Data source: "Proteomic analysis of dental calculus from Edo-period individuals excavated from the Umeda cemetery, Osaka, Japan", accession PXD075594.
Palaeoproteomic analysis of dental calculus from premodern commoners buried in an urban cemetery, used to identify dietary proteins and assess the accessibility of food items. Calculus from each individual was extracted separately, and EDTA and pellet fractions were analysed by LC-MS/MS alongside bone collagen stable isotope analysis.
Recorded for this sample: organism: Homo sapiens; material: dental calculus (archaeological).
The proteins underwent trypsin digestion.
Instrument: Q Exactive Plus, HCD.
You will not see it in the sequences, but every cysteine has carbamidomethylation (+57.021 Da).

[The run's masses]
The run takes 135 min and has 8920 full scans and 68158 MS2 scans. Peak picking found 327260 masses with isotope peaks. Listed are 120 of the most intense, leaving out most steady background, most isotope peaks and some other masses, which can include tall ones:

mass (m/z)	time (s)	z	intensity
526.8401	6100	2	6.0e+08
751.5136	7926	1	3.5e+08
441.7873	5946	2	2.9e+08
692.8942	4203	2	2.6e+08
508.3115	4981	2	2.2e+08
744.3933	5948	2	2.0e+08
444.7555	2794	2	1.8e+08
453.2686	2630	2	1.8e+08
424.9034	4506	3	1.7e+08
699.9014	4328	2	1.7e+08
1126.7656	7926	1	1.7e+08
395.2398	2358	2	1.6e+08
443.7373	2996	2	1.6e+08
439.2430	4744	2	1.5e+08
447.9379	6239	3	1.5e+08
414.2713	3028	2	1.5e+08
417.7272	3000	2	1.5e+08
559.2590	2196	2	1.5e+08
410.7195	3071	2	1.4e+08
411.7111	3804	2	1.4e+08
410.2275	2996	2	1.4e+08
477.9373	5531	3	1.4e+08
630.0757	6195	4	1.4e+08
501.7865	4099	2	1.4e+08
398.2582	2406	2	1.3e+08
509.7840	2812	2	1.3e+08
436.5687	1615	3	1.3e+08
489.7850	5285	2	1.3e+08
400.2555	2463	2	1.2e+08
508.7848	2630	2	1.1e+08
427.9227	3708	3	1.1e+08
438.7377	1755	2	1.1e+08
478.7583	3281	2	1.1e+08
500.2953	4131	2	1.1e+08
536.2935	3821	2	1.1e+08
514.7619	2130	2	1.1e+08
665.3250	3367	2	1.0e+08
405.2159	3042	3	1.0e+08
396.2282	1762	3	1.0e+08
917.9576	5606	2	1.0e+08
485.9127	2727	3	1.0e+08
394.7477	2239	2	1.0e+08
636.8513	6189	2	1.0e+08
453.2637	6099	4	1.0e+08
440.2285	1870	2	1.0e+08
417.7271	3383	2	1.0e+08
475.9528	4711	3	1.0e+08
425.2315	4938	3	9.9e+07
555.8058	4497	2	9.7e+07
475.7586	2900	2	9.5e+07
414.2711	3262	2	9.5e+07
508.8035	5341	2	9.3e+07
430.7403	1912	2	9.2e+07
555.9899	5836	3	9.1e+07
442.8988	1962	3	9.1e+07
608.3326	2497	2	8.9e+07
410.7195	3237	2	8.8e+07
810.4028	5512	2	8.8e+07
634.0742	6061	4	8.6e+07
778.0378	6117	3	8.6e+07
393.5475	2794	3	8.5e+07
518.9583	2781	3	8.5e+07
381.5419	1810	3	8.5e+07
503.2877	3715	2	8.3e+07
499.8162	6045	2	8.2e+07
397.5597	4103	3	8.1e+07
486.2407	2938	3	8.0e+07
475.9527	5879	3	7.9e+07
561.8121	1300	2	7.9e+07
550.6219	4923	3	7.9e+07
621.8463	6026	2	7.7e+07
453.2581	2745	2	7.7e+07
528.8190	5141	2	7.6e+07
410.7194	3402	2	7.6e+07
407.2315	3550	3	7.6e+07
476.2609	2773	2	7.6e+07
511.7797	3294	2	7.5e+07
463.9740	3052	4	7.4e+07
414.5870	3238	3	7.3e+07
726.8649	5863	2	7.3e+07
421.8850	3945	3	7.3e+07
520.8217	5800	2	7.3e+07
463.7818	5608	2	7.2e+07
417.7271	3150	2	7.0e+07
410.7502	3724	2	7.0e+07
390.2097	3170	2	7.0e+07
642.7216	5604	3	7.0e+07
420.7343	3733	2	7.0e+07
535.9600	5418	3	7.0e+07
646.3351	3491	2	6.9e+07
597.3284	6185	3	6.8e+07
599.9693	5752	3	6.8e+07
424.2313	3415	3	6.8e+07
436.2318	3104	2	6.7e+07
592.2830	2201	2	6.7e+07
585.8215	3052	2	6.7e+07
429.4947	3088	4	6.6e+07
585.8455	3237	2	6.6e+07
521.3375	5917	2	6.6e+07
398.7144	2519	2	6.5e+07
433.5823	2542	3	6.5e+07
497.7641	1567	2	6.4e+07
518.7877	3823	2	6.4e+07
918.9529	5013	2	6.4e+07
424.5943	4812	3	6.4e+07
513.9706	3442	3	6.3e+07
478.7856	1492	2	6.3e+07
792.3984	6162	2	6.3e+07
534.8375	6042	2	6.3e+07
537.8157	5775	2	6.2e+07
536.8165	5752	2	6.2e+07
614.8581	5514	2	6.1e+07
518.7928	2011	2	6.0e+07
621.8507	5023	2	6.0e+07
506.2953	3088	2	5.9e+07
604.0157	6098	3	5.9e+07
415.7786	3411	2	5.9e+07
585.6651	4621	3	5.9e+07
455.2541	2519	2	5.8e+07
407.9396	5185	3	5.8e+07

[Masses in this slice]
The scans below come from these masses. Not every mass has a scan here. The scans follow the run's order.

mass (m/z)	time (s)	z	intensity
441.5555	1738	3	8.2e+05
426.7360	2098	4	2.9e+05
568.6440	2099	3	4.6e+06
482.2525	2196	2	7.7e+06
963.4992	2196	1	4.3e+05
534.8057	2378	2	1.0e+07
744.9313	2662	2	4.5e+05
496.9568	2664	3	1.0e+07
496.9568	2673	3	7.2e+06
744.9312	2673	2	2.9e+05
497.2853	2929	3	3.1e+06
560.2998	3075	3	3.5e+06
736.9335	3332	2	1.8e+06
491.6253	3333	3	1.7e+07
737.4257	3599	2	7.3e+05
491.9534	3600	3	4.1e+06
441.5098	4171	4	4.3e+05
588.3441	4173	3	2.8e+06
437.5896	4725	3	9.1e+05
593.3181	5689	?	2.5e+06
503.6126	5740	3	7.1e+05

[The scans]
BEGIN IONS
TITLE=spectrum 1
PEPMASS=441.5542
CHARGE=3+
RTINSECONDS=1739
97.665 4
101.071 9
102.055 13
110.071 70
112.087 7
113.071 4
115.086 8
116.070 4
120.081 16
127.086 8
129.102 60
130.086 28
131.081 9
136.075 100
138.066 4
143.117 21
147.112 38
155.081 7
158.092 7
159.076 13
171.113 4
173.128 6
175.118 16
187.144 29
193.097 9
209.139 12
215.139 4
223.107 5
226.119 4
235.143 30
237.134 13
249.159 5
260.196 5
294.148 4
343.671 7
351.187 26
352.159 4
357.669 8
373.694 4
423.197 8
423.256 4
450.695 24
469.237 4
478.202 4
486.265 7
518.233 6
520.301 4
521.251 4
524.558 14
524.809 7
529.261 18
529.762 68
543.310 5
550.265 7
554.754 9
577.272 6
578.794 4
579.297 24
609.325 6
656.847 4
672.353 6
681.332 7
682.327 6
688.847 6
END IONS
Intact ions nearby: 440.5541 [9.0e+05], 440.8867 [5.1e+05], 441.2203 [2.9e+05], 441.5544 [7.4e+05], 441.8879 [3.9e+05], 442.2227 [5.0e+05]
Leading candidate: HVDAPGHADYIK - 0.99
Annotated peaks: 136.075 = Imm-Y; 110.071 = Imm-H; 129.102 = y1-H2O+; 147.112 = y1+; 130.086 = y1-NH3+; 237.134 = b2+; 209.139 = a2+; 357.669 = b7++; 423.197 = b4+; 577.272 = b6+; 609.325 = y5+; 260.196 = y2+; 373.694 = y6++; 478.202 = internal PGHAD; 226.119 = internal APG; 352.159 = b3+; 423.256 = y3+

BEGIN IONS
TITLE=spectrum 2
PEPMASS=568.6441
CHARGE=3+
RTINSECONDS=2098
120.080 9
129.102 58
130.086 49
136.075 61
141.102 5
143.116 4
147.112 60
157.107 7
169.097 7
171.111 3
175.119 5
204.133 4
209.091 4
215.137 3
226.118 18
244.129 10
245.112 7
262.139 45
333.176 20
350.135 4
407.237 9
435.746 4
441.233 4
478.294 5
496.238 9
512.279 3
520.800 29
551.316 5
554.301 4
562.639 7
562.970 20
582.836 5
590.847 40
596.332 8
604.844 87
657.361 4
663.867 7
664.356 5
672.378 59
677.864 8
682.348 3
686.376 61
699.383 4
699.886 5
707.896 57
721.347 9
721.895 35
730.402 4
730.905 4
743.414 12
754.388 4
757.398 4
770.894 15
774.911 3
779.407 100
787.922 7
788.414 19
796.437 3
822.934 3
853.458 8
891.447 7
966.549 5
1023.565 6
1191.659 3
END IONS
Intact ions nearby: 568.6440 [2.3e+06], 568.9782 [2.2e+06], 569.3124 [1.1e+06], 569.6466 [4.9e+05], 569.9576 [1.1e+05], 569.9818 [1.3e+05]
Leading candidate: RAIGTTGRGIGPAYADK - 0.99
Annotated peaks: 779.407 = b16++; 604.844 = b13++; 136.075 = Imm-Y; 686.376 = b14++; 147.112 = y1+; 129.102 = y1-H2O+; 130.086 = y1-NH3+; 262.139 = y2+; 721.895 = b15++; 520.800 = b11++; 333.176 = y3+; 562.970 = parent-NH3+++; 226.118 = internal GPA; 770.894 = b16-NH3++; 244.129 = y2-H2O+; 721.347 = y7+; 407.237 = b8++; 496.238 = y4+; 677.864 = b14-NH3++; 596.332 = b13-NH3++; 853.458 = b9-NH3+; 562.639 = parent-H2O+++; 169.097 = internal PA; 891.447 = y9+; 245.112 = y2-NH3+; 1023.565 = b11-NH3+; 966.549 = b10-NH3+; 141.102 = internal PA-CO; 350.135 = internal YAD; 435.746 = b9++; 143.116 = internal IG-CO; 657.361 = b7+; 796.437 = b8-NH3+; 171.111 = internal IG; 1191.659 = b13-NH3+; 682.348 = y14++

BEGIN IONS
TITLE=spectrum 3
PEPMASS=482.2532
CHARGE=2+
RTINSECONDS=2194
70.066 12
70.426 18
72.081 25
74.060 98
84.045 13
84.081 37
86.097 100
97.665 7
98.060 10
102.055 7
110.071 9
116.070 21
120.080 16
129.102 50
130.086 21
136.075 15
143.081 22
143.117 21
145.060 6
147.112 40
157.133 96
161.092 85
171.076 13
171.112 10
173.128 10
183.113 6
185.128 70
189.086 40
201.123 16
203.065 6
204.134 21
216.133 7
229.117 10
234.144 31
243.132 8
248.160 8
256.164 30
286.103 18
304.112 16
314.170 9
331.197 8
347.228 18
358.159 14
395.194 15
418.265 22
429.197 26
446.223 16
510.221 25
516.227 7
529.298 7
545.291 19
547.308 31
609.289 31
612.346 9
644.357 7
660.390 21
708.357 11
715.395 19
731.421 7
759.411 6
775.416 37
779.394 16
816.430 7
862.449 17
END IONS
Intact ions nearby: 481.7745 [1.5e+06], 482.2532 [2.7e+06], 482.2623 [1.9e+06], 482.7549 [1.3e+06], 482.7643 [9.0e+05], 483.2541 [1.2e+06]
Leading candidate: TSDIEALSK - 0.99
Annotated peaks: 86.097 = Imm-L/I; 74.060 = a1+; 157.133 = internal AL-CO; 161.092 = a2+; 185.128 = internal AL; 129.102 = y1-H2O+; 189.086 = b2+; 147.112 = y1+; 775.416 = y7+; 84.081 = Imm-K-NH3; 547.308 = y5+; 234.144 = y2+; 429.197 = internal DIEA; 418.265 = y4+; 660.390 = y6+; 130.086 = y1-NH3+; 286.103 = b3-H2O+; 347.228 = y3+; 862.449 = y8+; 201.123 = y4-NH3++; 304.112 = b3+; 358.159 = internal DIE; 171.076 = b2-H2O+; 84.045 = Imm-E-H2O; 229.117 = internal DI; 314.170 = internal IEA; 243.132 = internal IE; 529.298 = y5-H2O+; 216.133 = y2-H2O+; 102.055 = Imm-E; 203.065 = internal SD

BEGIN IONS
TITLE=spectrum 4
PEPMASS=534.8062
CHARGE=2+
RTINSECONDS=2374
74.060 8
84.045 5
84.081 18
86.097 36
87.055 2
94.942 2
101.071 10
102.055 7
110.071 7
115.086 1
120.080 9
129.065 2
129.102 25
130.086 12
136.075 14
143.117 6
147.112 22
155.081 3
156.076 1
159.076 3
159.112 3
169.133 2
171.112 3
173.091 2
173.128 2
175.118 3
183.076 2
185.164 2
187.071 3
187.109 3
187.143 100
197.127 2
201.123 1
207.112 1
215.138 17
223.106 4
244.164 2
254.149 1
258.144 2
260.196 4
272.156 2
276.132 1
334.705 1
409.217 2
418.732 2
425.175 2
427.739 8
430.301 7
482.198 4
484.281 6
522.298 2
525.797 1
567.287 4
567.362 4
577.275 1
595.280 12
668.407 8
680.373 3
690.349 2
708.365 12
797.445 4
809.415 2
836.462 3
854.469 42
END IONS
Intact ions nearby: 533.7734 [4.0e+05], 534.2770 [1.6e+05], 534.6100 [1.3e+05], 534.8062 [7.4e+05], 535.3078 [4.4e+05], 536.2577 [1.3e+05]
Leading candidate: TLGETHGLIK - 0.99
Annotated peaks: 187.143 = a2+; 854.469 = y8+; 86.097 = Imm-L/I; 129.102 = y1-H2O+; 147.112 = y1+; 84.081 = Imm-K-NH3; 215.138 = b2+; 130.086 = y1-NH3+; 427.739 = y8++; 668.407 = y6+; 74.060 = a1+; 110.071 = Imm-H; 430.301 = y4+; 102.055 = Imm-E; 143.117 = internal LG-CO; 484.281 = y9++; 84.045 = Imm-E-H2O; 260.196 = y2+; 567.362 = y5+; 797.445 = y7+; 836.462 = y8-H2O+; 187.071 = internal GE; 159.076 = internal GE-CO; 171.112 = internal LG; 809.415 = b8+; 272.156 = b3+; 197.127 = b2-H2O+; 425.175 = internal GETH; 244.164 = a3+; 418.732 = y8-H2O++; 409.217 = internal THGL; 525.797 = parent-H2O++; 334.705 = y6++; 254.149 = b3-H2O+

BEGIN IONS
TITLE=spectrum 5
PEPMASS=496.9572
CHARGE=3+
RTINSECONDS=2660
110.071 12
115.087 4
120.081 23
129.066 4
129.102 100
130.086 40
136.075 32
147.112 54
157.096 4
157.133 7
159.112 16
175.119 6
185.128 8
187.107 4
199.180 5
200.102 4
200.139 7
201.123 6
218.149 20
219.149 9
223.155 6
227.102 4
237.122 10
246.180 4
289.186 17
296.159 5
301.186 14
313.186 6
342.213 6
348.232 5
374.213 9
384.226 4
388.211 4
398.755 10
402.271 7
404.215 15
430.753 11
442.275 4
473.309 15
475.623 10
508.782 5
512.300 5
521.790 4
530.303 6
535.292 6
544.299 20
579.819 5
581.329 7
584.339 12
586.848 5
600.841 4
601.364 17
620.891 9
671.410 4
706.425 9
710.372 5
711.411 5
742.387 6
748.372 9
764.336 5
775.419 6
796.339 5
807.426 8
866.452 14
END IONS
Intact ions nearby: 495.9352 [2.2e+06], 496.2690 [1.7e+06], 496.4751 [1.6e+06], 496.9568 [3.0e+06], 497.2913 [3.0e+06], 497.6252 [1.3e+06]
Leading candidate: M[+15.9949]TKRELIQAIAAK - 0.99
Annotated peaks: 129.102 = y1-H2O+; 147.112 = y1+; 130.086 = y1-NH3+; 544.299 = b9++; 218.149 = y2+; 289.186 = y3+; 601.364 = y6+; 473.309 = y5+; 301.186 = y6++; 584.339 = y6-NH3+; 475.623 = parent-CH4SO+++; 620.891 = y11++; 402.271 = y4+; 200.139 = y2-H2O+; 313.186 = b3-CH4SO+; 775.419 = b6+; 201.123 = y2-NH3+; 535.292 = b9-H2O++; 508.782 = b8++; 711.411 = b6-CH4SO+; 671.410 = y12++; 600.841 = b10++; 388.211 = b6++; 384.226 = internal QAIA

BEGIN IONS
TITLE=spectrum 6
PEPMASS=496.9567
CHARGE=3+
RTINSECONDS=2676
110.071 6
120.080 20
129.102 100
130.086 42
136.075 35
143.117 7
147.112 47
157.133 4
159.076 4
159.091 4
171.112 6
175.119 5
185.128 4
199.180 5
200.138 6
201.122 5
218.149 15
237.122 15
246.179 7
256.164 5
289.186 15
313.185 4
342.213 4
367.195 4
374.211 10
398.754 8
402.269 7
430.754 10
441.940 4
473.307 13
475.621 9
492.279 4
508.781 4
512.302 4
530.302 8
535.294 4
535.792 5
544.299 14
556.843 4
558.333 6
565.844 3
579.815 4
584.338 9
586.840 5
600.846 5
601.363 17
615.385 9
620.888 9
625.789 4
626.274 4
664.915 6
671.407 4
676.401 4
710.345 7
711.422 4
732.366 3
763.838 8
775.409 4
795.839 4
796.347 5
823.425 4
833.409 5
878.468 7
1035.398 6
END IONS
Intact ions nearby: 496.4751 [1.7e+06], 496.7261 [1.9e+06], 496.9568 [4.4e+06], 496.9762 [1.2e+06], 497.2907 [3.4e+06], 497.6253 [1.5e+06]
The same precursor as scan 5 and at about the same time. Recurring here: that scan's y1+, y2+, y3+, y4+, y5+, y6+, y11++ and y12++.
Leading candidate: M[+15.9949]TKRELIQAIAAK - 0.99
Annotated peaks: 129.102 = y1-H2O+; 147.112 = y1+; 130.086 = y1-NH3+; 601.363 = y6+; 289.186 = y3+; 218.149 = y2+; 544.299 = b9++; 473.307 = y5+; 584.338 = y6-NH3+; 475.621 = parent-CH4SO+++; 620.888 = y11++; 402.269 = y4+; 200.138 = y2-H2O+; 201.122 = y2-NH3+; 256.164 = internal AIA; 600.846 = b10++; 535.792 = b9-H2O++ iso1; 508.781 = b8++; 775.409 = b6+; 671.407 = y12++; 313.185 = b3-CH4SO+; 535.294 = b9-H2O++; 556.843 = y10++

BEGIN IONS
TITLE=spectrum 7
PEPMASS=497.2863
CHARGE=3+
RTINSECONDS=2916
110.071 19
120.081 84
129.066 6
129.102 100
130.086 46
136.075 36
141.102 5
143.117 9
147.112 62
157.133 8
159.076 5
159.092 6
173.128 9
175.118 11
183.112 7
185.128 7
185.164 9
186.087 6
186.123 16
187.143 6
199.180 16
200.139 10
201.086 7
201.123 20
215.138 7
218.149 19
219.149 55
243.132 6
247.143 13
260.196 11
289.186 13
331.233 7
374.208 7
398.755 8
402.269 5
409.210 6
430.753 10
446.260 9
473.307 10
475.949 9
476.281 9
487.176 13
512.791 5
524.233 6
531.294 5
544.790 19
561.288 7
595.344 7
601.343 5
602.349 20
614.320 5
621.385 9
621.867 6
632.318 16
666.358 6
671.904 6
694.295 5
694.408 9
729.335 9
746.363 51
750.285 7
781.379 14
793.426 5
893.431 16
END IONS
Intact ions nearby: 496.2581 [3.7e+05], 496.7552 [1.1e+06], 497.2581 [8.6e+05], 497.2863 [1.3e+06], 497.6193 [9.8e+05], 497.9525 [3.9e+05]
Compared with scan 5, the neutral mass is about 0.99 Da heavier. Recurring here: that scan's y1+, y2+, y3+, y4+ and y5+. Moved by the same mass, divided by the ion's charge: scan 5's b9++ to 544.790, y6+ to 602.349, y11++ to 621.385, y12++ to 671.904.
Leading candidate: M[+15.9949]TKRELIQ[+0.9840]AIAAK - 0.99
Annotated peaks: 129.102 = y1-H2O+; 147.112 = y1+; 130.086 = y1-NH3+; 602.349 = y6+; 201.123 = y2-NH3+; 544.790 = b9++; 218.149 = y2+; 289.186 = y3+; 473.307 = y5+; 200.139 = y2-H2O+; 476.281 = parent-CH4SO+++ iso1; 475.949 = parent-CH4SO+++; 621.385 = y11++; 671.904 = y12++; 402.269 = y4+

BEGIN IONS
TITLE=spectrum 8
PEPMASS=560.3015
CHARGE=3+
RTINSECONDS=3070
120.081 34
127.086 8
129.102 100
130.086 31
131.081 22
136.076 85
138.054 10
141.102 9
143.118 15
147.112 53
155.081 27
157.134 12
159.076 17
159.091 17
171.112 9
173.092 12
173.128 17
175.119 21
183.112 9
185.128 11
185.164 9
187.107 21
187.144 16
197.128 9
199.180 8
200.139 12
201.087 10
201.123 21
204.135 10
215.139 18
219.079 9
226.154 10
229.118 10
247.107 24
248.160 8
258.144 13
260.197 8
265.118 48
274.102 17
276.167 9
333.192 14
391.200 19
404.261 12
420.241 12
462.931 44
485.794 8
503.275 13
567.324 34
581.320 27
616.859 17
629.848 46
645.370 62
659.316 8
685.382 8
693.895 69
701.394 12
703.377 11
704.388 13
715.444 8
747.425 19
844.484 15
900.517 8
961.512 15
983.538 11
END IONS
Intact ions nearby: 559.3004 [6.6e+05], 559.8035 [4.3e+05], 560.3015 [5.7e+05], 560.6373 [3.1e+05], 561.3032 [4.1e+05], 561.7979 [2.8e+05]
Leading candidate: unknown

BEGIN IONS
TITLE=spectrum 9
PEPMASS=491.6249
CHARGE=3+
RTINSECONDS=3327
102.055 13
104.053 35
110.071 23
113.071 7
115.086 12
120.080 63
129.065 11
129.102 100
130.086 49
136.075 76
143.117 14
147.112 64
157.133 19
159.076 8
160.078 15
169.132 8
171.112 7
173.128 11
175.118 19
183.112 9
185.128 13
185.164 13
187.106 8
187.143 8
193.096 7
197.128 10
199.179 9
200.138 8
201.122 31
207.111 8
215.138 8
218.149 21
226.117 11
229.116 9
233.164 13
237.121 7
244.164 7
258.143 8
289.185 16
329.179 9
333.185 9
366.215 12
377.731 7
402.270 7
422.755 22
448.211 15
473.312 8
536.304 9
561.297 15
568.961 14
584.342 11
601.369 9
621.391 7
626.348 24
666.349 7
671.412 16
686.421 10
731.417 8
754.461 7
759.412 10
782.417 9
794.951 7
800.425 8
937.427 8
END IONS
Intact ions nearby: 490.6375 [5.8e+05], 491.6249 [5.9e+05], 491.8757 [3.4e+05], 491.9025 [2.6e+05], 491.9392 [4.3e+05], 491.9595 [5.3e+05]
Relative to scan 6, the neutral mass is about 16.00 Da lighter. Shared peaks include that scan's y1+, y2+, y3+, y4+, y5+, y6+ and y12++. Moved by the same mass, divided by the ion's charge: that scan's b6+ to 759.412, b9++ to 536.304.
Leading candidate: MTKRELIQAIAAK - 0.99
Annotated peaks: 129.102 = y1-H2O+; 147.112 = y1+; 130.086 = y1-NH3+; 104.053 = Imm-M; 201.122 = y2-NH3+; 218.149 = y2+; 671.412 = y12++; 289.185 = y3+; 102.055 = Imm-E; 584.342 = y6-NH3+; 759.412 = b6+; 536.304 = b9++; 601.369 = y6+; 200.138 = y2-H2O+; 473.312 = y5+; 731.417 = a6+; 402.270 = y4+

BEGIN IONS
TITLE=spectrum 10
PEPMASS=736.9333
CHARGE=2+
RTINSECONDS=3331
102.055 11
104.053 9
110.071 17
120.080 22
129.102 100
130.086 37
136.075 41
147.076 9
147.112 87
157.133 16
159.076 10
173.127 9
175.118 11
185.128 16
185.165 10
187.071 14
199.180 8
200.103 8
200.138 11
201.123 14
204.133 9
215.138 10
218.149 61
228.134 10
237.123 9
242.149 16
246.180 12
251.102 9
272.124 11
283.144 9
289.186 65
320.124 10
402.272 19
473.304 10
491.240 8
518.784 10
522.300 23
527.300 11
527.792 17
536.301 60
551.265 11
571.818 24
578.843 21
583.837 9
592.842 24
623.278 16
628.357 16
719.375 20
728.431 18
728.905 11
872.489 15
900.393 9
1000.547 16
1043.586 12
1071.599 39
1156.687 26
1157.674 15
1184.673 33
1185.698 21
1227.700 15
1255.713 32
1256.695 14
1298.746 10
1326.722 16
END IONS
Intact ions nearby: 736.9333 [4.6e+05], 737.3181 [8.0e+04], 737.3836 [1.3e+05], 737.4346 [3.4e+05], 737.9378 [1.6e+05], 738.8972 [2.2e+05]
The same neutral mass as scan 9, in a different charge state and at about the same time. The peaks in common include that scan's b9++, y1+, y2+, y3+, y4+ and y5+.
Leading candidate: MTKRELIQAIAAK - 0.99
Annotated peaks: 129.102 = y1-H2O+; 147.112 = y1+; 289.186 = y3+; 218.149 = y2+; 536.301 = b9++; 1071.599 = b9+; 130.086 = y1-NH3+; 1184.673 = b10+; 1255.713 = b11+; 1156.687 = a10+; 592.842 = b10++; 402.272 = y4+; 527.792 = b9-NH3++; 628.357 = b11++; 185.128 = internal AI; 1000.547 = b8+; 157.133 = internal AI-CO; 242.149 = internal IQ; 872.489 = b7+; 201.123 = y2-NH3+; 200.138 = y2-H2O+; 527.300 = b9-H2O++; 102.055 = Imm-E; 473.304 = y5+; 583.837 = b10-H2O++; 104.053 = Imm-M; 200.103 = internal QA

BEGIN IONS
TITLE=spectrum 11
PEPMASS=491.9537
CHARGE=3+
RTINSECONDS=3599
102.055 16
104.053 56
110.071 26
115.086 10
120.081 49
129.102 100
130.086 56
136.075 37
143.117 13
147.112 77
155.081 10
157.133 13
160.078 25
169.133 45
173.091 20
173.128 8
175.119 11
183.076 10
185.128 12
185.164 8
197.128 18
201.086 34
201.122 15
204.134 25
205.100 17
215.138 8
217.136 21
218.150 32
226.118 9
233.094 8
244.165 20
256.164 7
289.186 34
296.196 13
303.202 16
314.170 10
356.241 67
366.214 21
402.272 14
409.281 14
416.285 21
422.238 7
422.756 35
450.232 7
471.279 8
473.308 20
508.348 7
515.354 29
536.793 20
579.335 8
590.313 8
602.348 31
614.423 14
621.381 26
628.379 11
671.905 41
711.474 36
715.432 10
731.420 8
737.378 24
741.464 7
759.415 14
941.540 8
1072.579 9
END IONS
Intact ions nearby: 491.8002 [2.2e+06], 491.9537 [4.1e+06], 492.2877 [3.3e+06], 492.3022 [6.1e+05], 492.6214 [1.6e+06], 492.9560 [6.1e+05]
Compared with scan 9, the neutral mass is about 0.99 Da heavier. Recurring here: scan 9's b6+, y1+, y2+, y3+, y4+ and y5+. Shifted by that mass, divided by the ion's charge: scan 9's b9++ to 536.793, y6+ to 602.348, y12++ to 671.905.
Leading candidate: MTKRELIQ[+0.9840]AIAAK - 0.99
Annotated peaks: 129.102 = y1-H2O+; 147.112 = y1+; 104.053 = Imm-M; 130.086 = y1-NH3+; 671.905 = y12++; 289.186 = y3+; 218.150 = y2+; 602.348 = y6+; 621.381 = y11++; 536.793 = b9++; 473.308 = y5+; 205.100 = a2+; 102.055 = Imm-E; 201.122 = y2-NH3+; 759.415 = b6+; 402.272 = y4+; 715.432 = y7+; 314.170 = internal IQ[+0.9840]A; 1072.579 = b9+; 233.094 = b2+; 731.420 = a6+; 256.164 = internal AIA

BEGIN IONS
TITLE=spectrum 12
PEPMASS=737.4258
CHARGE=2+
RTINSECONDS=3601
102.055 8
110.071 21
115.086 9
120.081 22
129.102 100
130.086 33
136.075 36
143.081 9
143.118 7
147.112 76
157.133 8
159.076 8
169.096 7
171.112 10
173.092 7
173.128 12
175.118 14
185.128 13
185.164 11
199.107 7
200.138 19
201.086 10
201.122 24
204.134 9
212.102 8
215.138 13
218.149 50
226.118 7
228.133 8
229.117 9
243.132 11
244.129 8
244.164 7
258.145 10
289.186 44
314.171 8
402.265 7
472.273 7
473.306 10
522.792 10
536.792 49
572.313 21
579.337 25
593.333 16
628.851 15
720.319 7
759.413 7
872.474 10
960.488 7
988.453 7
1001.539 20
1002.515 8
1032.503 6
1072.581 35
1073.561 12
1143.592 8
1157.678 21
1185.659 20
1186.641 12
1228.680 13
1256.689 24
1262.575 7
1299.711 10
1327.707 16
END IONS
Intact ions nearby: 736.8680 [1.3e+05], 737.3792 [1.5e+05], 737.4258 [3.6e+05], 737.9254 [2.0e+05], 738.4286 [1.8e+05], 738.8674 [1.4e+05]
Same neutral mass as scan 11, at another charge and at about the same time. Recurring here: scan 11's b6+, b9+, b9++, y1+, y2+, y3+, y4+ and y5+.
Leading candidate: MTKRELIQ[+0.9840]AIAAK - 0.98
Annotated peaks: 129.102 = y1-H2O+; 147.112 = y1+; 218.149 = y2+; 536.792 = b9++; 289.186 = y3+; 1072.581 = b9+; 130.086 = y1-NH3+; 1256.689 = b11+; 201.122 = y2-NH3+; 1001.539 = b8+; 1185.659 = b10+; 200.138 = y2-H2O+; 593.333 = b10++; 628.851 = b11++; 215.138 = internal EL-CO; 185.128 = internal AI; 243.132 = internal EL; 473.306 = y5+; 201.086 = internal Q[+0.9840]A; 143.081 = internal AA; 115.086 = internal AA-CO; 102.055 = Imm-E; 157.133 = internal AI-CO; 314.171 = internal IQ[+0.9840]A; 402.265 = y4+; 759.413 = b6+; 173.092 = internal Q[+0.9840]A-CO

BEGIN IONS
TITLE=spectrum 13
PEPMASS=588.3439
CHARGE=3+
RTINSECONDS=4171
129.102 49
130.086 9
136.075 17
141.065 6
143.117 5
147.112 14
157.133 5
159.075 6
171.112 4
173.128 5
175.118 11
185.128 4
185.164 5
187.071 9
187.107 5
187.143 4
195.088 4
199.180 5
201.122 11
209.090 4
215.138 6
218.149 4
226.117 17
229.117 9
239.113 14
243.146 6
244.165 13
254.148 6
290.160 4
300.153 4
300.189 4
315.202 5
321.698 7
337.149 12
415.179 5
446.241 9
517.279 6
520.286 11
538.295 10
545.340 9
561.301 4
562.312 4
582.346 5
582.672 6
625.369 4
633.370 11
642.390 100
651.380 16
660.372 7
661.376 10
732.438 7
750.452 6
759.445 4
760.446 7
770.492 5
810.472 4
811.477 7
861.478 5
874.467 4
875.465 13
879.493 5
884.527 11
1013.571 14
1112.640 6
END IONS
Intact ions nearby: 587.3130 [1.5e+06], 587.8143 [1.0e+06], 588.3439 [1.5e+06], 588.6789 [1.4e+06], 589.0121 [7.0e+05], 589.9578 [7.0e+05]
Leading candidate: HTLSVLVENKPGVLTR - 0.99
Annotated peaks: 642.390 = y6+; 651.380 = b6+; 1013.571 = y9+; 239.113 = b2+; 520.286 = b5-H2O+; 201.122 = internal LS; 633.370 = b6-H2O+; 175.118 = y1+; 884.527 = y8+; 538.295 = b5+; 229.117 = internal VE; 545.340 = y5+; 321.698 = y6++; 732.438 = b7-H2O+; 750.452 = b7+; 1112.640 = y10+; 582.672 = parent-NH3+++; 243.146 = internal NK; 215.138 = internal TL; 254.148 = internal PGV; 770.492 = y7+; 173.128 = internal LS-CO; 861.478 = b8-H2O+; 187.107 = internal SV; 879.493 = b8+; 187.143 = internal TL-CO; 625.369 = y6-NH3+; 300.189 = internal LSV

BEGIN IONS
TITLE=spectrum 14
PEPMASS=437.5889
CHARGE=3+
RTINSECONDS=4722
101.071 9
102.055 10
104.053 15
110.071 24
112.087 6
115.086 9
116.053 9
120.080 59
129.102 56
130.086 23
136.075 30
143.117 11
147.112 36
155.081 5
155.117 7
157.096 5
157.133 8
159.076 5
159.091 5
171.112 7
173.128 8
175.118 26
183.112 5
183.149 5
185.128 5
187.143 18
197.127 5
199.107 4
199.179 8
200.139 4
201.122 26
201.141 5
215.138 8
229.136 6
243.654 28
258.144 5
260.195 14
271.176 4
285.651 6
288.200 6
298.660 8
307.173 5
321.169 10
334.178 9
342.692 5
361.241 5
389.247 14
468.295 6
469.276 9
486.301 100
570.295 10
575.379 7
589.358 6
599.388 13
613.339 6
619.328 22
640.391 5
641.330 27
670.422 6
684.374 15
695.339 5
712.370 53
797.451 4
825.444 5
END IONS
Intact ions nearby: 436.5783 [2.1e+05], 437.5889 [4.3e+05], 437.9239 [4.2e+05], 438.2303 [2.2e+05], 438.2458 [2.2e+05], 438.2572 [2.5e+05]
Leading candidate: DGRIQAALPTLR - 0.99
Annotated peaks: 486.301 = y4+; 712.370 = b7+; 243.654 = y4++; 641.330 = b6+; 175.118 = y1+; 684.374 = a7+; 389.247 = y3+; 599.388 = y5+; 570.295 = b5+; 321.169 = b6++; 469.276 = y4-NH3+; 101.071 = Imm-Q; 670.422 = y6+; 288.200 = y2+; 112.087 = Imm-R-NH3; 613.339 = a6+; 589.358 = y11-H2O++; 468.295 = y4-H2O+; 285.651 = b5++; 695.339 = b7-NH3+; 825.444 = b8+; 271.176 = y2-NH3+

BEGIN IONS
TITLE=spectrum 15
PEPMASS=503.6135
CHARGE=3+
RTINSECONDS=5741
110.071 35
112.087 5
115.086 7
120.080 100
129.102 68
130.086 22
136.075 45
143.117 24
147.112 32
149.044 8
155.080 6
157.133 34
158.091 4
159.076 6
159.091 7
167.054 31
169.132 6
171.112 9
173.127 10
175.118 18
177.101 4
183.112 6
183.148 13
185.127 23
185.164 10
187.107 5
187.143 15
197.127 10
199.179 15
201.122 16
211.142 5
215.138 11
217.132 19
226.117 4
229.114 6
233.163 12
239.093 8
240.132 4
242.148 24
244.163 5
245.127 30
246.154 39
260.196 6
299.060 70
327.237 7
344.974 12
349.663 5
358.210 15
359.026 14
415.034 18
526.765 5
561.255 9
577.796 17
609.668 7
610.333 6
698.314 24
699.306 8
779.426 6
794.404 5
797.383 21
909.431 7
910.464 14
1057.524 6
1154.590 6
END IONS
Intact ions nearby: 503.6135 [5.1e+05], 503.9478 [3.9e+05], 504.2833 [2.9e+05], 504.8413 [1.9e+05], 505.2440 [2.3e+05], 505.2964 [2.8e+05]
Leading candidate: LAGIPFIVHEAN[+0.9840]AR - 0.98
Annotated peaks: 120.080 = Imm-F; 246.154 = y2+; 110.071 = Imm-H; 157.133 = a2+; 242.148 = b3+; 698.314 = y6+; 185.127 = b2+; 797.383 = y7+; 175.118 = y1+; 577.796 = y10++; 358.210 = internal IPF; 910.464 = y8+; 561.255 = y5+; 1154.590 = y10+; 1057.524 = y9+; 349.663 = y6++; 112.087 = Imm-R-NH3; 158.091 = y1-NH3+

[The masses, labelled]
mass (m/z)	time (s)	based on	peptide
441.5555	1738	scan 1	HVDAPGHADYIK
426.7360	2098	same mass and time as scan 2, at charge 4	RAIGTTGRGIGPAYADK
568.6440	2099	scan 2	RAIGTTGRGIGPAYADK
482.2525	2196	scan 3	TSDIEALSK
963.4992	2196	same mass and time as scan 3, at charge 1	TSDIEALSK
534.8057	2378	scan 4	TLGETHGLIK
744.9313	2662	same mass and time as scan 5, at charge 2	M[+15.9949]TKRELIQAIAAK
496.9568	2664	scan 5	M[+15.9949]TKRELIQAIAAK
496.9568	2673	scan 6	M[+15.9949]TKRELIQAIAAK
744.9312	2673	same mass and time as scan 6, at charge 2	M[+15.9949]TKRELIQAIAAK
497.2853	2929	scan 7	M[+15.9949]TKRELIQ[+0.9840]AIAAK
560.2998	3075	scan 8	unknown
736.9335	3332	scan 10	MTKRELIQAIAAK
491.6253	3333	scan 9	MTKRELIQAIAAK
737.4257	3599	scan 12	MTKRELIQ[+0.9840]AIAAK
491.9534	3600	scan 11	MTKRELIQ[+0.9840]AIAAK
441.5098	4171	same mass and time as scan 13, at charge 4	HTLSVLVENKPGVLTR
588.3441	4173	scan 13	HTLSVLVENKPGVLTR
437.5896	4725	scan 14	DGRIQAALPTLR
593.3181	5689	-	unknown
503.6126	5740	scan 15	LAGIPFIVHEAN[+0.9840]AR